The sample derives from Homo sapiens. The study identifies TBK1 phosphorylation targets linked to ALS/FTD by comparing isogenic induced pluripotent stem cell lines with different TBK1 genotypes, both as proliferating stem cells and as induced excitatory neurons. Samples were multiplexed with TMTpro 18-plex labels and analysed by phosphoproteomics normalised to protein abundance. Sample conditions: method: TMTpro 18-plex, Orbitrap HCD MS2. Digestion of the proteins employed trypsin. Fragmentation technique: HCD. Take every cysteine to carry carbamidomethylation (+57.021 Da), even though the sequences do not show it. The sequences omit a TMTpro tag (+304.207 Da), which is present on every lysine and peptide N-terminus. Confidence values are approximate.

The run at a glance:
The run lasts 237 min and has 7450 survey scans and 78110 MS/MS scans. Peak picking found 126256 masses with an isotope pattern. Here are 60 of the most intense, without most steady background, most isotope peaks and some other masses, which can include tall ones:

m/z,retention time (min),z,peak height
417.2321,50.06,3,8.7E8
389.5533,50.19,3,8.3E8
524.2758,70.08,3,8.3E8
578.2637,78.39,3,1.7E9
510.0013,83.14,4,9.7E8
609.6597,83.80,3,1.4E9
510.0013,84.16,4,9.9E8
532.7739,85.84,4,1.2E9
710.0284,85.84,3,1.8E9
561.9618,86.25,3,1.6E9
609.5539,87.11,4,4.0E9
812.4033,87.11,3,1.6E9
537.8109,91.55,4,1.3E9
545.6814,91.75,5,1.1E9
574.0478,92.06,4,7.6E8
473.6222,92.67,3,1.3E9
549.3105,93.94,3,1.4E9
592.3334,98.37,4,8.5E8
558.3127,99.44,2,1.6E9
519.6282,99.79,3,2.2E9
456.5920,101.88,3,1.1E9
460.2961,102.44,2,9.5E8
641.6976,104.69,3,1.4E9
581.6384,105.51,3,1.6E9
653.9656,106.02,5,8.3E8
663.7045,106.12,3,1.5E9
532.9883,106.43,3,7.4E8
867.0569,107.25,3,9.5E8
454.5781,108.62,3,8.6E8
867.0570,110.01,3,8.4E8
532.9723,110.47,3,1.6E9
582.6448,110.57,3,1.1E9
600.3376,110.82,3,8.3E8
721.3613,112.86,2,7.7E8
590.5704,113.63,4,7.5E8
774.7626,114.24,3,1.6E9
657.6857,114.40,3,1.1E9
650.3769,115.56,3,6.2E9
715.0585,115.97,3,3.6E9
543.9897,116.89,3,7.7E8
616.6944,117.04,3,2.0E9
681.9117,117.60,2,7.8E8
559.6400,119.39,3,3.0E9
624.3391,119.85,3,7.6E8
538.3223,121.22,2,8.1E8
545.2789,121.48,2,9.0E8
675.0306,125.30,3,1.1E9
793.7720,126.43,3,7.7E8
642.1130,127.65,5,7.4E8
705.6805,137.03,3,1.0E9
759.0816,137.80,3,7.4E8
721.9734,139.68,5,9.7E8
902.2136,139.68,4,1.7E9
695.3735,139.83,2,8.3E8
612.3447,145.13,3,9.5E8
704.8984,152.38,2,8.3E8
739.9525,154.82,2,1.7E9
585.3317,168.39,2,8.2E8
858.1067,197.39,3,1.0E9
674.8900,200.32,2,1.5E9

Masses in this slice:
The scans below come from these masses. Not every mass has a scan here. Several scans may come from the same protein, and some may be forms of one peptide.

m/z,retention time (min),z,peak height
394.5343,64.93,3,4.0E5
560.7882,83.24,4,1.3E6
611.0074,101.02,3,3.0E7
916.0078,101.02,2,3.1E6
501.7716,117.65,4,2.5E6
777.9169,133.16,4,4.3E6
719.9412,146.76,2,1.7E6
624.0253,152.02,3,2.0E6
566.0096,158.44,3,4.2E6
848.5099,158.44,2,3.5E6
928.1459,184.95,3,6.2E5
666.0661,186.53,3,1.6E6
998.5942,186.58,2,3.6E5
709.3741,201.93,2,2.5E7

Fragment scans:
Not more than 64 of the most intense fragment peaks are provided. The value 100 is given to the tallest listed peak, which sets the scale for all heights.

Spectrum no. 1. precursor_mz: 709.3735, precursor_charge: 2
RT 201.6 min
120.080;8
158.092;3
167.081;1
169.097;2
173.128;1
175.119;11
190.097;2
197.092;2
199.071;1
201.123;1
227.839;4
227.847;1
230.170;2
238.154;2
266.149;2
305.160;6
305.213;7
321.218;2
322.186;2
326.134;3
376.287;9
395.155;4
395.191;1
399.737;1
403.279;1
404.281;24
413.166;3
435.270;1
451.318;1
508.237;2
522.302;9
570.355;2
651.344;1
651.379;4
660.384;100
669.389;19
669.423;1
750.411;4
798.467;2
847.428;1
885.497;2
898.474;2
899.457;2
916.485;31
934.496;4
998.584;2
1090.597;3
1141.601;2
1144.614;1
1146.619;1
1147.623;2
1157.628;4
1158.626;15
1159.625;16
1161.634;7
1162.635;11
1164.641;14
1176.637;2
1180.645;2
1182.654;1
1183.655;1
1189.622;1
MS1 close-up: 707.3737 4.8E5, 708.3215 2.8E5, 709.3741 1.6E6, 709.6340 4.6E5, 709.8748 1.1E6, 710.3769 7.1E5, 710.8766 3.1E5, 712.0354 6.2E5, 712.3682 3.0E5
Match: VPS(+79.97)VESLFR (0.99)
Source protein: Golgin subfamily A member 4 (GOLGA4, Q13439)
Interpreted peaks:
120.080;8 [imm. F]
158.092;3 [y1-NH3]
167.081;1 [?]
169.097;2 [?]
173.128;1 [internal SL-CO]
175.119;11 [y1]
190.097;2 [?]
197.092;2 [?]
199.071;1 [?]
201.123;1 [internal SL]
227.839;4 [?]
227.847;1 [?]
230.170;2 [?]
238.154;2 [?]
266.149;2 [?]
305.160;6 [y2-NH3]
305.213;7 [tag ion]
321.218;2 [?]
322.186;2 [y2]
326.134;3 [?]
376.287;9 [a1]
395.155;4 [?]
395.191;1 [?]
399.737;1 [?]
403.279;1 [?]
404.281;24 [b1]
413.166;3 [?]
435.270;1 [y3]
451.318;1 [?]
508.237;2 [?]
522.302;9 [y4]
570.355;2 [b3-H3PO4]
651.344;1 [y5]
651.379;4 [?]
660.384;100 [precursor-H3PO4²⁺]
669.389;19 [?]
669.423;1 [b4-H3PO4]
750.411;4 [y6]
798.467;2 [b5-H3PO4]
847.428;1 [?]
885.497;2 [b6-H3PO4]
898.474;2 [?]
899.457;2 [?]
916.485;31 [y8-H3PO4]
934.496;4 [?]
998.584;2 [b7-H3PO4]
1090.597;3 [?]
1141.601;2 [?]
1144.614;1 [?]
1146.619;1 [?]
1147.623;2 [?]
1157.628;4 [?]
1158.626;15 [?]
1159.625;16 [?]
1161.634;7 [?]
1162.635;11 [?]
1164.641;14 [?]
1176.637;2 [?]
1180.645;2 [?]
1182.654;1 [?]
1183.655;1 [?]
1189.622;1 [?]

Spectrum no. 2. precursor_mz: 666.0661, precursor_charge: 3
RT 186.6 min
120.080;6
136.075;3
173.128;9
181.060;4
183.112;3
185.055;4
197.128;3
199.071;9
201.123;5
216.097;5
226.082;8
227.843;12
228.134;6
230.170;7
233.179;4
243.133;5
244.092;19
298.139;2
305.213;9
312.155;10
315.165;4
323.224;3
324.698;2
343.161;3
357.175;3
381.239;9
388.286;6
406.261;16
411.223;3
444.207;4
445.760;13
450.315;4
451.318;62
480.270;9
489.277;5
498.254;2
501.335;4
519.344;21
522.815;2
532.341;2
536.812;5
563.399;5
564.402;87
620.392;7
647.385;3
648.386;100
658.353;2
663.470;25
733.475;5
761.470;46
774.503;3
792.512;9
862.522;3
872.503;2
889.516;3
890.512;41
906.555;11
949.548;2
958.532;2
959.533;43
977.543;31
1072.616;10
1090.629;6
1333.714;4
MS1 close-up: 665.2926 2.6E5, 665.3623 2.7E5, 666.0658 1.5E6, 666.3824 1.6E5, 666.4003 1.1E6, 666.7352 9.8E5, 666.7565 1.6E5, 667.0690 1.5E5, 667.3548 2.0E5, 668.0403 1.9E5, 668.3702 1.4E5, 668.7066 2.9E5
Match: TIEIESLNEVLK (0.99)
Source protein: Golgin subfamily A member 4 (GOLGA4, Q13439)
Interpreted peaks:
120.080;6 [?]
136.075;3 [?]
173.128;9 [internal SL-CO]
181.060;4 [?]
183.112;3 [internal SL-H2O]
185.055;4 [?]
197.128;3 [?]
199.071;9 [?]
201.123;5 [internal SL]
216.097;5 [internal NE-CO]
226.082;8 [internal NE-H2O]
227.843;12 [?]
228.134;6 [internal LN]
230.170;7 [?]
233.179;4 [?]
243.133;5 [internal IE]
244.092;19 [internal NE]
298.139;2 [?]
305.213;9 [tag ion]
312.155;10 [?]
315.165;4 [internal SLN]
323.224;3 [?]
324.698;2 [?]
343.161;3 [internal NEV]
357.175;3 [internal LNE]
381.239;9 [?]
388.286;6 [?]
406.261;16 [b1]
411.223;3 [?]
444.207;4 [internal ESLN]
445.760;13 [?]
450.315;4 [?]
451.318;62 [y1]
480.270;9 [?]
489.277;5 [?]
498.254;2 [?]
501.335;4 [b2-H2O]
519.344;21 [b2]
522.815;2 [?]
532.341;2 [?]
536.812;5 [?]
563.399;5 [?]
564.402;87 [y2]
620.392;7 [a3]
647.385;3 [?]
648.386;100 [b3]
658.353;2 [?]
663.470;25 [y3]
733.475;5 [a4]
761.470;46 [b4]
774.503;3 [y4-H2O]
792.512;9 [y4]
862.522;3 [a5]
872.503;2 [b5-H2O]
889.516;3 [?]
890.512;41 [b5]
906.555;11 [y5]
949.548;2 [a6]
958.532;2 [?]
959.533;43 [b6-H2O]
977.543;31 [b6]
1072.616;10 [b7-H2O]
1090.629;6 [b7]
1333.714;4 [b9]

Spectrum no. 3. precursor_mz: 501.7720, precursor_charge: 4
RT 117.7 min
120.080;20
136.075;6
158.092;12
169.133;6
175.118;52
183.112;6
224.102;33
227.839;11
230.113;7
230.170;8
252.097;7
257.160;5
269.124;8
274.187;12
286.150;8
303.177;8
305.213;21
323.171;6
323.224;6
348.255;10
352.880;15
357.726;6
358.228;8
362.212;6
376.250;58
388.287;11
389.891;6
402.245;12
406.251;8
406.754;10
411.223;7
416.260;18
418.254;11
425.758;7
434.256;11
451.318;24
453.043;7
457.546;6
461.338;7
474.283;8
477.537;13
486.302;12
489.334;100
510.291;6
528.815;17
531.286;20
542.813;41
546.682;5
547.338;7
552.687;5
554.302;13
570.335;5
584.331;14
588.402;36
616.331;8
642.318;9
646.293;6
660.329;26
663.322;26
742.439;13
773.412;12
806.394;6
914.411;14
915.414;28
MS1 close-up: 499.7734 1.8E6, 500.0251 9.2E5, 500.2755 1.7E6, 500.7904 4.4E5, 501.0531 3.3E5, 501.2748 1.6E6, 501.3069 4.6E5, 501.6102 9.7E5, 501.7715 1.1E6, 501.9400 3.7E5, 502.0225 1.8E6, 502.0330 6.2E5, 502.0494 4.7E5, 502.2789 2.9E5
Match: ELFRPHM(+15.99)IEDIQR (0.99)
Source protein: Caspase-9 (CASP9, P55211)
Interpreted peaks:
120.080;20 [imm. F]
136.075;6 [?]
158.092;12 [y1-NH3]
169.133;6 [?]
175.118;52 [y1]
183.112;6 [?]
224.102;33 [?]
227.839;11 [?]
230.113;7 [?]
230.170;8 [?]
252.097;7 [?]
257.160;5 [?]
269.124;8 [?]
274.187;12 [?]
286.150;8 [y2-NH3]
303.177;8 [y2]
305.213;21 [tag ion]
323.171;6 [?]
323.224;6 [?]
348.255;10 [?]
352.880;15 [?]
357.726;6 [?]
358.228;8 [?]
362.212;6 [b6³⁺]
376.250;58 [?]
388.287;11 [?]
389.891;6 [?]
402.245;12 [?]
406.251;8 [?]
406.754;10 [?]
411.223;7 [b7³⁺]
416.260;18 [y3]
418.254;11 [?]
425.758;7 [b4²⁺]
434.256;11 [b1]
451.318;24 [?]
453.043;7 [?]
457.546;6 [?]
461.338;7 [?]
474.283;8 [b5²⁺]
477.537;13 [?]
486.302;12 [?]
489.334;100 [?]
510.291;6 [?]
528.815;17 [?]
531.286;20 [y4]
542.813;41 [b6²⁺]
546.682;5 [?]
547.338;7 [b2]
552.687;5 [?]
554.302;13 [?]
570.335;5 [?]
584.331;14 [?]
588.402;36 [?]
616.331;8 [b7²⁺]
642.318;9 [y5-H2O]
646.293;6 [?]
660.329;26 [y5]
663.322;26 [?]
742.439;13 [?]
773.412;12 [y6]
806.394;6 [?]
914.411;14 [?]
915.414;28 [?]

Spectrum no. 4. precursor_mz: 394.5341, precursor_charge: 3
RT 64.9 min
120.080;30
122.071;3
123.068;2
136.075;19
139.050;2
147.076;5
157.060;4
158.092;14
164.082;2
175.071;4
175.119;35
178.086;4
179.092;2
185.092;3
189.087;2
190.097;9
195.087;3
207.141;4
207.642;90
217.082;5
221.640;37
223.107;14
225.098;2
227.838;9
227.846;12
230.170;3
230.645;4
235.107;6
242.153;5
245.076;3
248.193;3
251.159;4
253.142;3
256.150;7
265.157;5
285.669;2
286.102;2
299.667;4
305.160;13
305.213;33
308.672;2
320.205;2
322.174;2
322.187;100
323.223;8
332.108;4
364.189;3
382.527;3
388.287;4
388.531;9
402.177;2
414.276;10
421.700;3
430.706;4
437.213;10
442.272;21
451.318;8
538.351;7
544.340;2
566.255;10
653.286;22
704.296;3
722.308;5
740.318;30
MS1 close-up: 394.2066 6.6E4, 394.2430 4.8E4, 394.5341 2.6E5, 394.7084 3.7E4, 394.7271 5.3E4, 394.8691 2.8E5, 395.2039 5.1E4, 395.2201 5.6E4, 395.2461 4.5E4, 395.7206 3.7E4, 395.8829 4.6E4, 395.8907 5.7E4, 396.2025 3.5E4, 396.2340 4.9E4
Match: HSSEDFR (0.99)
Source protein: RNA-binding protein 12B (RBM12B, Q8IXT5)
Interpreted peaks:
120.080;30 [imm. F]
122.071;3 [?]
123.068;2 [?]
136.075;19 [?]
139.050;2 [?]
147.076;5 [internal SS-CO]
157.060;4 [internal SS-H2O]
158.092;14 [y1-NH3]
164.082;2 [?]
175.071;4 [internal SS]
175.119;35 [y1]
178.086;4 [?]
179.092;2 [?]
185.092;3 [?]
189.087;2 [internal SE-CO]
190.097;9 [?]
195.087;3 [?]
207.141;4 [?]
207.642;90 [?]
217.082;5 [internal SE]
221.640;37 [b1²⁺]
223.107;14 [?]
225.098;2 [?]
227.838;9 [?]
227.846;12 [?]
230.170;3 [?]
230.645;4 [?]
235.107;6 [?]
242.153;5 [?]
245.076;3 [internal ED]
248.193;3 [?]
251.159;4 [?]
253.142;3 [?]
256.150;7 [b2-H2O²⁺]
265.157;5 [b2²⁺]
285.669;2 [?]
286.102;2 [?]
299.667;4 [b3-H2O²⁺]
305.160;13 [y2-NH3]
305.213;33 [tag ion]
308.672;2 [b3²⁺]
320.205;2 [?]
322.174;2 [?]
322.187;100 [y2]
323.223;8 [?]
332.108;4 [internal SED]
364.189;3 [b4-H2O²⁺]
382.527;3 [?]
388.287;4 [?]
388.531;9 [precursor-H2O³⁺]
402.177;2 [?]
414.276;10 [a1]
421.700;3 [b5-H2O²⁺]
430.706;4 [b5²⁺]
437.213;10 [y3]
442.272;21 [b1]
451.318;8 [?]
538.351;7 [?]
544.340;2 [?]
566.255;10 [y4]
653.286;22 [y5]
704.296;3 [?]
722.308;5 [y6-H2O]
740.318;30 [y6]

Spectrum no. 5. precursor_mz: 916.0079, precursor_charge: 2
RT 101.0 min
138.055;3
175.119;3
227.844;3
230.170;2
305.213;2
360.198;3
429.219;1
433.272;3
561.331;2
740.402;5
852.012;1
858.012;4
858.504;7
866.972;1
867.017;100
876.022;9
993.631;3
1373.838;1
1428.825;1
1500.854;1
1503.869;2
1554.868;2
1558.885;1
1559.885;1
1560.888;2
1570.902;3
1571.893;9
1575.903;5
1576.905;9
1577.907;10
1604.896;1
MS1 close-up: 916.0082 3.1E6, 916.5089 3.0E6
Match: QQKPTLS(+79.97)GQR (0.90); or QQKPT(+79.97)LSGQR (0.05)
The doubt is over which residue is modified.
Source protein: eIF5-mimic protein 2 (BZW1, Q7L1Q6)
Interpreted peaks (best match):
138.055;3 [?]
175.119;3 [y1]
227.844;3 [?]
230.170;2 [?]
305.213;2 [tag ion]
360.198;3 [y3]
429.219;1 [y4-H3PO4]
433.272;3 [b1]
561.331;2 [b2]
740.402;5 [y7-H3PO4]
852.012;1 [?]
858.012;4 [?]
858.504;7 [?]
866.972;1 [?]
867.017;100 [precursor-H3PO4²⁺]
876.022;9 [?]
993.631;3 [b3]
1373.838;1 [b7-H3PO4]
1428.825;1 [?]
1500.854;1 [?]
1503.869;2 [?]
1554.868;2 [?]
1558.885;1 [?]
1559.885;1 [?]
1560.888;2 [?]
1570.902;3 [?]
1571.893;9 [?]
1575.903;5 [?]
1576.905;9 [?]
1577.907;10 [?]
1604.896;1 [?]

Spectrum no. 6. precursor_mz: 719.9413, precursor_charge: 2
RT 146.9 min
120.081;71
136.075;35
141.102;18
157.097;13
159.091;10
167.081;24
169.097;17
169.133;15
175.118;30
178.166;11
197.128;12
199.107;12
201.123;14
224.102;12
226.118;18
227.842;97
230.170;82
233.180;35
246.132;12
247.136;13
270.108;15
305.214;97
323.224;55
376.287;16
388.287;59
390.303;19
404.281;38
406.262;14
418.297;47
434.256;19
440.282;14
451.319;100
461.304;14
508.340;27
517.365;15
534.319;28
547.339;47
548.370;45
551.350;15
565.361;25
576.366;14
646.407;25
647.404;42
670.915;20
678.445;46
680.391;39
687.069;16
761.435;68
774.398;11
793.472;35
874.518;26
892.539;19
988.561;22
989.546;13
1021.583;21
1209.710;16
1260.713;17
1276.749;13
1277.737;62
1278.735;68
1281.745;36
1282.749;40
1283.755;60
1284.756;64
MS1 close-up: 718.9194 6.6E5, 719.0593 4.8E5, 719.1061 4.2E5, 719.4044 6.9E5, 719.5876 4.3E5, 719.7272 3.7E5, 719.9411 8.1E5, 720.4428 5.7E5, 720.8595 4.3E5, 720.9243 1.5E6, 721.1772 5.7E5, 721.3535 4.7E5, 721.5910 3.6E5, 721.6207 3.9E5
Match: LEVDLNK (0.99)
Source protein: Golgin subfamily A member 4 (GOLGA4, Q13439)
Interpreted peaks:
120.081;71 [?]
136.075;35 [?]
141.102;18 [?]
157.097;13 [?]
159.091;10 [?]
167.081;24 [?]
169.097;17 [?]
169.133;15 [?]
175.118;30 [?]
178.166;11 [?]
197.128;12 [?]
199.107;12 [?]
201.123;14 [?]
224.102;12 [?]
226.118;18 [?]
227.842;97 [?]
230.170;82 [?]
233.180;35 [?]
246.132;12 [?]
247.136;13 [?]
270.108;15 [?]
305.214;97 [tag ion]
323.224;55 [?]
376.287;16 [?]
388.287;59 [?]
390.303;19 [a1]
404.281;38 [?]
406.262;14 [?]
418.297;47 [b1]
434.256;19 [?]
440.282;14 [?]
451.319;100 [y1]
461.304;14 [?]
508.340;27 [?]
517.365;15 [?]
534.319;28 [?]
547.339;47 [b2]
548.370;45 [?]
551.350;15 [?]
565.361;25 [y2]
576.366;14 [?]
646.407;25 [b3]
647.404;42 [?]
670.915;20 [?]
678.445;46 [y3]
680.391;39 [?]
687.069;16 [?]
761.435;68 [b4]
774.398;11 [?]
793.472;35 [y4]
874.518;26 [b5]
892.539;19 [y5]
988.561;22 [b6]
989.546;13 [?]
1021.583;21 [y6]
1209.710;16 [?]
1260.713;17 [?]
1276.749;13 [?]
1277.737;62 [?]
1278.735;68 [?]
1281.745;36 [?]
1282.749;40 [?]
1283.755;60 [?]
1284.756;64 [?]

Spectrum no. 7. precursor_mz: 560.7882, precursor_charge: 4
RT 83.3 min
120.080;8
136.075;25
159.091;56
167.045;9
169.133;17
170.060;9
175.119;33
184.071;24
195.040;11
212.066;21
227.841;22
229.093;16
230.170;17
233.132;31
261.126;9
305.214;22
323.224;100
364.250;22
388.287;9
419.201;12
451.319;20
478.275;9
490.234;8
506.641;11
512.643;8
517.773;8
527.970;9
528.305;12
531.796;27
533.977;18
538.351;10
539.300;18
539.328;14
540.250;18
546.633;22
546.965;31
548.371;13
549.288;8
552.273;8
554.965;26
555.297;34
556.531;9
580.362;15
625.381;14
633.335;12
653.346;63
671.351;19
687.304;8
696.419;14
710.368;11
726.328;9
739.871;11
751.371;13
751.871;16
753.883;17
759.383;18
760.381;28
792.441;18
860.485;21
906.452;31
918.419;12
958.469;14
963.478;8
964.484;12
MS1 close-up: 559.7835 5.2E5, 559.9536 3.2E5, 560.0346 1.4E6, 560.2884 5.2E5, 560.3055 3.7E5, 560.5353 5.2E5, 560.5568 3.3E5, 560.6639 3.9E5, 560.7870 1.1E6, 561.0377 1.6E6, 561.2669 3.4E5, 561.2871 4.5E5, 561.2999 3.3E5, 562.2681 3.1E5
Match: NNNSSNWGGGRPDEK (0.99)
Source protein: Trinucleotide repeat-containing gene 6B protein (TNRC6B, Q9UPQ9)
Interpreted peaks:
120.080;8 [?]
136.075;25 [?]
159.091;56 [imm. W]
167.045;9 [?]
169.133;17 [?]
170.060;9 [?]
175.119;33 [?]
184.071;24 [?]
195.040;11 [?]
212.066;21 [?]
227.841;22 [?]
229.093;16 [?]
230.170;17 [?]
233.132;31 [?]
261.126;9 [?]
305.214;22 [tag ion]
323.224;100 [?]
364.250;22 [?]
388.287;9 [?]
419.201;12 [?]
451.319;20 [y1]
478.275;9 [?]
490.234;8 [?]
506.641;11 [?]
512.643;8 [?]
517.773;8 [?]
527.970;9 [?]
528.305;12 [?]
531.796;27 [y7²⁺]
533.977;18 [?]
538.351;10 [?]
539.300;18 [?]
539.328;14 [?]
540.250;18 [?]
546.633;22 [?]
546.965;31 [?]
548.371;13 [?]
549.288;8 [?]
552.273;8 [?]
554.965;26 [?]
555.297;34 [?]
556.531;9 [precursor-NH3⁴⁺]
580.362;15 [y2]
625.381;14 [?]
633.335;12 [?]
653.346;63 [y9²⁺]
671.351;19 [?]
687.304;8 [?]
696.419;14 [?]
710.368;11 [y10²⁺]
726.328;9 [?]
739.871;11 [?]
751.371;13 [?]
751.871;16 [?]
753.883;17 [y11²⁺]
759.383;18 [?]
760.381;28 [?]
792.441;18 [y4]
860.485;21 [?]
906.452;31 [?]
918.419;12 [b6-NH3]
958.469;14 [?]
963.478;8 [?]
964.484;12 [?]

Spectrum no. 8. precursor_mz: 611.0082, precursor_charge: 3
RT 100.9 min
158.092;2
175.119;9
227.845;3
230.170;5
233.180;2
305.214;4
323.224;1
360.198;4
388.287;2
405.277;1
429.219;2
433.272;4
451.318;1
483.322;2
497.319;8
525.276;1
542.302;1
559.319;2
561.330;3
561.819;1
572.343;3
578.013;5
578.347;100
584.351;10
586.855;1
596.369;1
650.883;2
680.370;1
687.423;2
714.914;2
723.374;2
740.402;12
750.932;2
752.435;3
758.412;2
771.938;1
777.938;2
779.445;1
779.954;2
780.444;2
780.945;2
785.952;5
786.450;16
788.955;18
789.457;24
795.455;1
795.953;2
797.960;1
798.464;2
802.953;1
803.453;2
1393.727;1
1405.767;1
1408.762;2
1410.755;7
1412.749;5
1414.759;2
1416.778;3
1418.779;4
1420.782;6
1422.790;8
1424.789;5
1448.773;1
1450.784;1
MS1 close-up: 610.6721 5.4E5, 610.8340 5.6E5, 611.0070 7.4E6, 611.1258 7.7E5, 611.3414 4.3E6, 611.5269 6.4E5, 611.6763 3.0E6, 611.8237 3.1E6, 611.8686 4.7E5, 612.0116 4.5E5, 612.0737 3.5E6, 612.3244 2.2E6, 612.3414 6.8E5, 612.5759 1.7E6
Same neutral mass as scan 5, in a different charge state and at about the same time. The peaks in common include that scan's b1, b2, y1 and y3.
Match: QQKPTLS(+79.97)GQR (0.99)
Source protein: eIF5-mimic protein 2 (BZW1, Q7L1Q6)
Interpreted peaks:
158.092;2 [y1-NH3]
175.119;9 [y1]
227.845;3 [?]
230.170;5 [?]
233.180;2 [?]
305.214;4 [tag ion]
323.224;1 [?]
360.198;4 [y3]
388.287;2 [?]
405.277;1 [a1]
429.219;2 [y4-H3PO4]
433.272;4 [b1]
451.318;1 [?]
483.322;2 [?]
497.319;8 [b3²⁺]
525.276;1 [?]
542.302;1 [y5-H3PO4]
559.319;2 [?]
561.330;3 [b2]
561.819;1 [?]
572.343;3 [?]
578.013;5 [?]
578.347;100 [precursor-H3PO4³⁺]
584.351;10 [?]
586.855;1 [y8-H3PO4²⁺]
596.369;1 [b5²⁺]
650.883;2 [y9-H3PO4²⁺]
680.370;1 [?]
687.423;2 [b7-H3PO4²⁺]
714.914;2 [?]
723.374;2 [?]
740.402;12 [y7-H3PO4]
750.932;2 [?]
752.435;3 [?]
758.412;2 [?]
771.938;1 [?]
777.938;2 [?]
779.445;1 [?]
779.954;2 [b9-H3PO4²⁺]
780.444;2 [?]
780.945;2 [?]
785.952;5 [?]
786.450;16 [?]
788.955;18 [?]
789.457;24 [?]
795.455;1 [?]
795.953;2 [?]
797.960;1 [?]
798.464;2 [?]
802.953;1 [?]
803.453;2 [?]
1393.727;1 [?]
1405.767;1 [?]
1408.762;2 [?]
1410.755;7 [?]
1412.749;5 [?]
1414.759;2 [?]
1416.778;3 [?]
1418.779;4 [?]
1420.782;6 [?]
1422.790;8 [?]
1424.789;5 [?]
1448.773;1 [?]
1450.784;1 [?]

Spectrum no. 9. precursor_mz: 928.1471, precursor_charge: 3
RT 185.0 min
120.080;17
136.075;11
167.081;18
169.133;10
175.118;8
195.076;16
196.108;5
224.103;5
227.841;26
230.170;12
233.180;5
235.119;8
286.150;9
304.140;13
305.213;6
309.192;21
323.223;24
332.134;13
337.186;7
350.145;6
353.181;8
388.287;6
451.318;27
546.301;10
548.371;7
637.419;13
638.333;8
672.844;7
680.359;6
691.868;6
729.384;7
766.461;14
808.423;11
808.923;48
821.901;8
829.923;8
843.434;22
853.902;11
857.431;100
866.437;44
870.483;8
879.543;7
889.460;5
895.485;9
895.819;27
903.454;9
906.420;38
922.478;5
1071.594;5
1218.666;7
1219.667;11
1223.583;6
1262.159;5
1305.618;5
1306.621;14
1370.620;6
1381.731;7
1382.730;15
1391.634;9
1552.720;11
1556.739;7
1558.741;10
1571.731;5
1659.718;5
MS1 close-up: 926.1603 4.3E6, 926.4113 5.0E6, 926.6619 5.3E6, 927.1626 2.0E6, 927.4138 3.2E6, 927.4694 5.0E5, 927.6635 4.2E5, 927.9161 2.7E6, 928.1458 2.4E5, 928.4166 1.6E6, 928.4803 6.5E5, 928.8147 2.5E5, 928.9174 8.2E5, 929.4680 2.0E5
Match: GRPGSGTSGVDS(+79.97)LSNFIESVK (0.80)
Source protein: RNA-binding protein 12B (RBM12B, Q8IXT5), if the peptide is right
Interpreted peaks:
120.080;17 [imm. F]
136.075;11 [?]
167.081;18 [?]
169.133;10 [?]
175.118;8 [?]
195.076;16 [?]
196.108;5 [?]
224.103;5 [?]
227.841;26 [?]
230.170;12 [?]
233.180;5 [?]
235.119;8 [?]
286.150;9 [?]
304.140;13 [?]
305.213;6 [tag ion]
309.192;21 [?]
323.223;24 [?]
332.134;13 [?]
337.186;7 [?]
350.145;6 [?]
353.181;8 [?]
388.287;6 [?]
451.318;27 [y1]
546.301;10 [?]
548.371;7 [?]
637.419;13 [y3]
638.333;8 [b11²⁺]
672.844;7 [b12-H3PO4²⁺]
680.359;6 [?]
691.868;6 [?]
729.384;7 [b13-H3PO4²⁺]
766.461;14 [y4]
808.423;11 [?]
808.923;48 [?]
821.901;8 [?]
829.923;8 [b15-H3PO4²⁺]
843.434;22 [?]
853.902;11 [?]
857.431;100 [?]
866.437;44 [?]
870.483;8 [?]
879.543;7 [y5]
889.460;5 [?]
895.485;9 [precursor-H3PO4³⁺]
895.819;27 [precursor-H3PO4³⁺ iso1]
903.454;9 [b16-H3PO4²⁺]
906.420;38 [?]
922.478;5 [precursor-NH3³⁺]
1071.594;5 [?]
1218.666;7 [?]
1219.667;11 [?]
1223.583;6 [?]
1262.159;5 [?]
1305.618;5 [?]
1306.621;14 [?]
1370.620;6 [?]
1381.731;7 [?]
1382.730;15 [?]
1391.634;9 [?]
1552.720;11 [?]
1556.739;7 [?]
1558.741;10 [?]
1571.731;5 [?]
1659.718;5 [?]

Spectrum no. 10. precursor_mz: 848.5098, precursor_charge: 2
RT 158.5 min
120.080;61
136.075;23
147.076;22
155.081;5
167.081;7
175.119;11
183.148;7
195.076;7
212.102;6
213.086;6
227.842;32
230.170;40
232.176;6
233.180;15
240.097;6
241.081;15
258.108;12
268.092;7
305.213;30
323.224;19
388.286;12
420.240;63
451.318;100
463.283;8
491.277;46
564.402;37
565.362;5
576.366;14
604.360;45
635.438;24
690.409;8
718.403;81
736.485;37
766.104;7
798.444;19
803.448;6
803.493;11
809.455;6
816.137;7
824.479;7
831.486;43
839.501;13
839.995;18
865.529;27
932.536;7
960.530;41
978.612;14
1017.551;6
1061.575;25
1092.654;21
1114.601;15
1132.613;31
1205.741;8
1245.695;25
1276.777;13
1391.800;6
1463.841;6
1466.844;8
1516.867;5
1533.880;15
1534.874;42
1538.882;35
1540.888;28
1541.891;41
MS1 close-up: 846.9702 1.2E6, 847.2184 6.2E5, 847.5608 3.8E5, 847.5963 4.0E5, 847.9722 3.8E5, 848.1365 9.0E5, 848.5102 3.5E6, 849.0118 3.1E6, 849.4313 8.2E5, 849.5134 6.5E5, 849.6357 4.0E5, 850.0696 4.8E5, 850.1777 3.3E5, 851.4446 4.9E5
Match: DALNIETAIK (0.99)
Source protein: Annexin A2 (ANXA2, P07355) (or a close relative)
Interpreted peaks:
120.080;61 [?]
136.075;23 [?]
147.076;22 [?]
155.081;5 [?]
167.081;7 [?]
175.119;11 [?]
183.148;7 [?]
195.076;7 [?]
212.102;6 [?]
213.086;6 [?]
227.842;32 [?]
230.170;40 [?]
232.176;6 [?]
233.180;15 [?]
240.097;6 [?]
241.081;15 [?]
258.108;12 [?]
268.092;7 [?]
305.213;30 [tag ion]
323.224;19 [?]
388.286;12 [?]
420.240;63 [b1]
451.318;100 [y1]
463.283;8 [a2]
491.277;46 [b2]
564.402;37 [y2]
565.362;5 [?]
576.366;14 [a3]
604.360;45 [b3]
635.438;24 [y3]
690.409;8 [a4]
718.403;81 [b4]
736.485;37 [y4]
766.104;7 [?]
798.444;19 [?]
803.448;6 [?]
803.493;11 [a5]
809.455;6 [?]
816.137;7 [?]
824.479;7 [?]
831.486;43 [b5]
839.501;13 [precursor-H2O²⁺]
839.995;18 [precursor-NH3²⁺]
865.529;27 [y5]
932.536;7 [a6]
960.530;41 [b6]
978.612;14 [y6]
1017.551;6 [?]
1061.575;25 [b7]
1092.654;21 [y7]
1114.601;15 [b8-H2O]
1132.613;31 [b8]
1205.741;8 [y8]
1245.695;25 [b9]
1276.777;13 [y9]
1391.800;6 [?]
1463.841;6 [?]
1466.844;8 [?]
1516.867;5 [?]
1533.880;15 [?]
1534.874;42 [?]
1538.882;35 [?]
1540.888;28 [?]
1541.891;41 [?]

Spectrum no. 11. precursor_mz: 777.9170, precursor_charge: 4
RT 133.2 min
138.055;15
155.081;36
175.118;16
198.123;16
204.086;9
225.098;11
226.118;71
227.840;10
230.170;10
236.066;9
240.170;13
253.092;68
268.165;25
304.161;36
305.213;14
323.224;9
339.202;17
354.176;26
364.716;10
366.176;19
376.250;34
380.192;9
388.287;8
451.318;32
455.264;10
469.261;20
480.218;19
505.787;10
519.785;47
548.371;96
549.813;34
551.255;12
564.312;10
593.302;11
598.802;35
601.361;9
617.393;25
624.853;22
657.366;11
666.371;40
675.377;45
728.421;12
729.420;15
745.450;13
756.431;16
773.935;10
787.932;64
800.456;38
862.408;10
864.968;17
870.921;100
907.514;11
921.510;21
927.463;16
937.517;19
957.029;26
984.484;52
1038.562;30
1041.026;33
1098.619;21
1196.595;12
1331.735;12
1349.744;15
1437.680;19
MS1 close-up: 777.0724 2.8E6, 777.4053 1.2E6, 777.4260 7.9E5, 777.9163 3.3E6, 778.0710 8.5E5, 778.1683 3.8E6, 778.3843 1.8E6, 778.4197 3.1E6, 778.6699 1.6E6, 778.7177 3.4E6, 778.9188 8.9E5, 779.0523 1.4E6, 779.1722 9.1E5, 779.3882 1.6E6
Match: APQAGAHTPLTPQPGLAPQQQS(+79.97)PK (0.99)
Source protein: Granule associated Rac and RHOG effector protein 1 (GARRE1, O15063)
Interpreted peaks:
138.055;15 [?]
155.081;36 [internal PG]
175.118;16 [?]
198.123;16 [internal PQ-CO]
204.086;9 [?]
225.098;11 [?]
226.118;71 [internal PQ]
227.840;10 [?]
230.170;10 [?]
236.066;9 [?]
240.170;13 [?]
253.092;68 [?]
268.165;25 [internal PGL]
304.161;36 [?]
305.213;14 [tag ion]
323.224;9 [?]
339.202;17 [internal PGLA]
354.176;26 [internal PQQ]
364.716;10 [?]
366.176;19 [?]
376.250;34 [b1]
380.192;9 [internal PQPG]
388.287;8 [?]
451.318;32 [y1]
455.264;10 [?]
469.261;20 [b7²⁺]
480.218;19 [?]
505.787;10 [?]
519.785;47 [b8²⁺]
548.371;96 [y2]
549.813;34 [y7-H3PO4²⁺]
551.255;12 [?]
564.312;10 [internal PQPGLA]
593.302;11 [?]
598.802;35 [y7²⁺]
601.361;9 [b3]
617.393;25 [y3-H3PO4]
624.853;22 [b10²⁺]
657.366;11 [?]
666.371;40 [b11-H2O²⁺]
675.377;45 [b11²⁺]
728.421;12 [?]
729.420;15 [b5]
745.450;13 [y4-H3PO4]
756.431;16 [?]
773.935;10 [?]
787.932;64 [b13²⁺]
800.456;38 [b6]
862.408;10 [?]
864.968;17 [b15²⁺]
870.921;100 [?]
907.514;11 [?]
921.510;21 [b16²⁺]
927.463;16 [?]
937.517;19 [b7]
957.029;26 [b17²⁺]
984.484;52 [?]
1038.562;30 [b8]
1041.026;33 [?]
1098.619;21 [y7-H3PO4]
1196.595;12 [y7]
1331.735;12 [b11-H2O]
1349.744;15 [b11]
1437.680;19 [?]

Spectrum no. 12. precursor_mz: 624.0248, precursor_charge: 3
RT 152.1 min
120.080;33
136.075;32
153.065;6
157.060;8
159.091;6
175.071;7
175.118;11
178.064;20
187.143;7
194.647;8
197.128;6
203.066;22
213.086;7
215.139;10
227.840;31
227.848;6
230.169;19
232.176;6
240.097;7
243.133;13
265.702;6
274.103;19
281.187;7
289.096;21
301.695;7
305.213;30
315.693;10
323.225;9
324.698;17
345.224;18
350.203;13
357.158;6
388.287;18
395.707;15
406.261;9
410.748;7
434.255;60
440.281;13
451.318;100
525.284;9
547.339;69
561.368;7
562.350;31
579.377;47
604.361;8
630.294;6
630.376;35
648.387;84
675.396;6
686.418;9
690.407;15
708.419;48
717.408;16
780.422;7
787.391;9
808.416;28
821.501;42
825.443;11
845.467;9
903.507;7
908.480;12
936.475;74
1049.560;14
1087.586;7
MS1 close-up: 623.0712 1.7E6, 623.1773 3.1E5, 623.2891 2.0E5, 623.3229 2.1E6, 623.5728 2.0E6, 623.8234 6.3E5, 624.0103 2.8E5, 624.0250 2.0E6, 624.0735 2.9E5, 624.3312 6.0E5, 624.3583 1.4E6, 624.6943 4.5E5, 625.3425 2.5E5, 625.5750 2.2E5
Match: ELTCQILEQK (0.99)
Source protein: Golgin subfamily A member 4 (GOLGA4, Q13439)
Interpreted peaks:
120.080;33 [?]
136.075;32 [?]
153.065;6 [?]
157.060;8 [?]
159.091;6 [?]
175.071;7 [?]
175.118;11 [?]
178.064;20 [?]
187.143;7 [internal LT-CO]
194.647;8 [?]
197.128;6 [internal LT-H2O]
203.066;22 [?]
213.086;7 [?]
215.139;10 [internal LT]
227.840;31 [?]
227.848;6 [?]
230.169;19 [?]
232.176;6 [?]
240.097;7 [?]
243.133;13 [internal LE]
265.702;6 [?]
274.103;19 [?]
281.187;7 [?]
289.096;21 [internal CQ]
301.695;7 [?]
305.213;30 [tag ion]
315.693;10 [?]
323.225;9 [?]
324.698;17 [?]
345.224;18 [?]
350.203;13 [?]
357.158;6 [?]
388.287;18 [?]
395.707;15 [?]
406.261;9 [a1]
410.748;7 [?]
434.255;60 [b1]
440.281;13 [?]
451.318;100 [y1]
525.284;9 [?]
547.339;69 [b2]
561.368;7 [y2-H2O]
562.350;31 [y2-NH3]
579.377;47 [y2]
604.361;8 [?]
630.294;6 [?]
630.376;35 [b3-H2O]
648.387;84 [b3]
675.396;6 [?]
686.418;9 [?]
690.407;15 [y3-H2O]
708.419;48 [y3]
717.408;16 [?]
780.422;7 [a4]
787.391;9 [?]
808.416;28 [b4]
821.501;42 [y4]
825.443;11 [?]
845.467;9 [?]
903.507;7 [?]
908.480;12 [a5]
936.475;74 [b5]
1049.560;14 [b6]
1087.586;7 [?]

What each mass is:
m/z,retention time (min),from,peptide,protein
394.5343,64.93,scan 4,HSSEDFR,RBM12B
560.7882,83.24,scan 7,NNNSSNWGGGRPDEK,TNRC6B
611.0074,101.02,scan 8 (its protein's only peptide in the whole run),QQKPTLS(+79.97)GQR,BZW1 (rests on one peptide)
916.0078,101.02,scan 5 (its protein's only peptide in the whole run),QQKPTLS(+79.97)GQR (site uncertain),BZW1 (rests on one peptide)
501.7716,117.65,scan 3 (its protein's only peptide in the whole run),ELFRPHM(+15.99)IEDIQR,CASP9 (rests on one peptide)
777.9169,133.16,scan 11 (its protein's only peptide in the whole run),APQAGAHTPLTPQPGLAPQQQS(+79.97)PK,GARRE1 (rests on one peptide)
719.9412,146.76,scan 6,LEVDLNK,GOLGA4
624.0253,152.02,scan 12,ELTCQILEQK,GOLGA4
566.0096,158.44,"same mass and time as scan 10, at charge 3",DALNIETAIK,ANXA2 (or a close relative)
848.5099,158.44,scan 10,DALNIETAIK,ANXA2 (or a close relative)
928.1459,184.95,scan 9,GRPGSGTSGVDS(+79.97)LSNFIESVK (uncertain),"RBM12B, if the peptide is right"
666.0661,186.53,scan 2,TIEIESLNEVLK,GOLGA4
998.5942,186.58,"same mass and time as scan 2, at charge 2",TIEIESLNEVLK,GOLGA4
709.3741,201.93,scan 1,VPS(+79.97)VESLFR,GOLGA4

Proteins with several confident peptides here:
- Scans 1, 2, 6 and 12: 4 peptides of Golgin subfamily A member 4 (GOLGA4, Q13439). These scans cover residues 69-77, 1139-1145, 1538-1549 and 1846-1855 of its 2230 residues.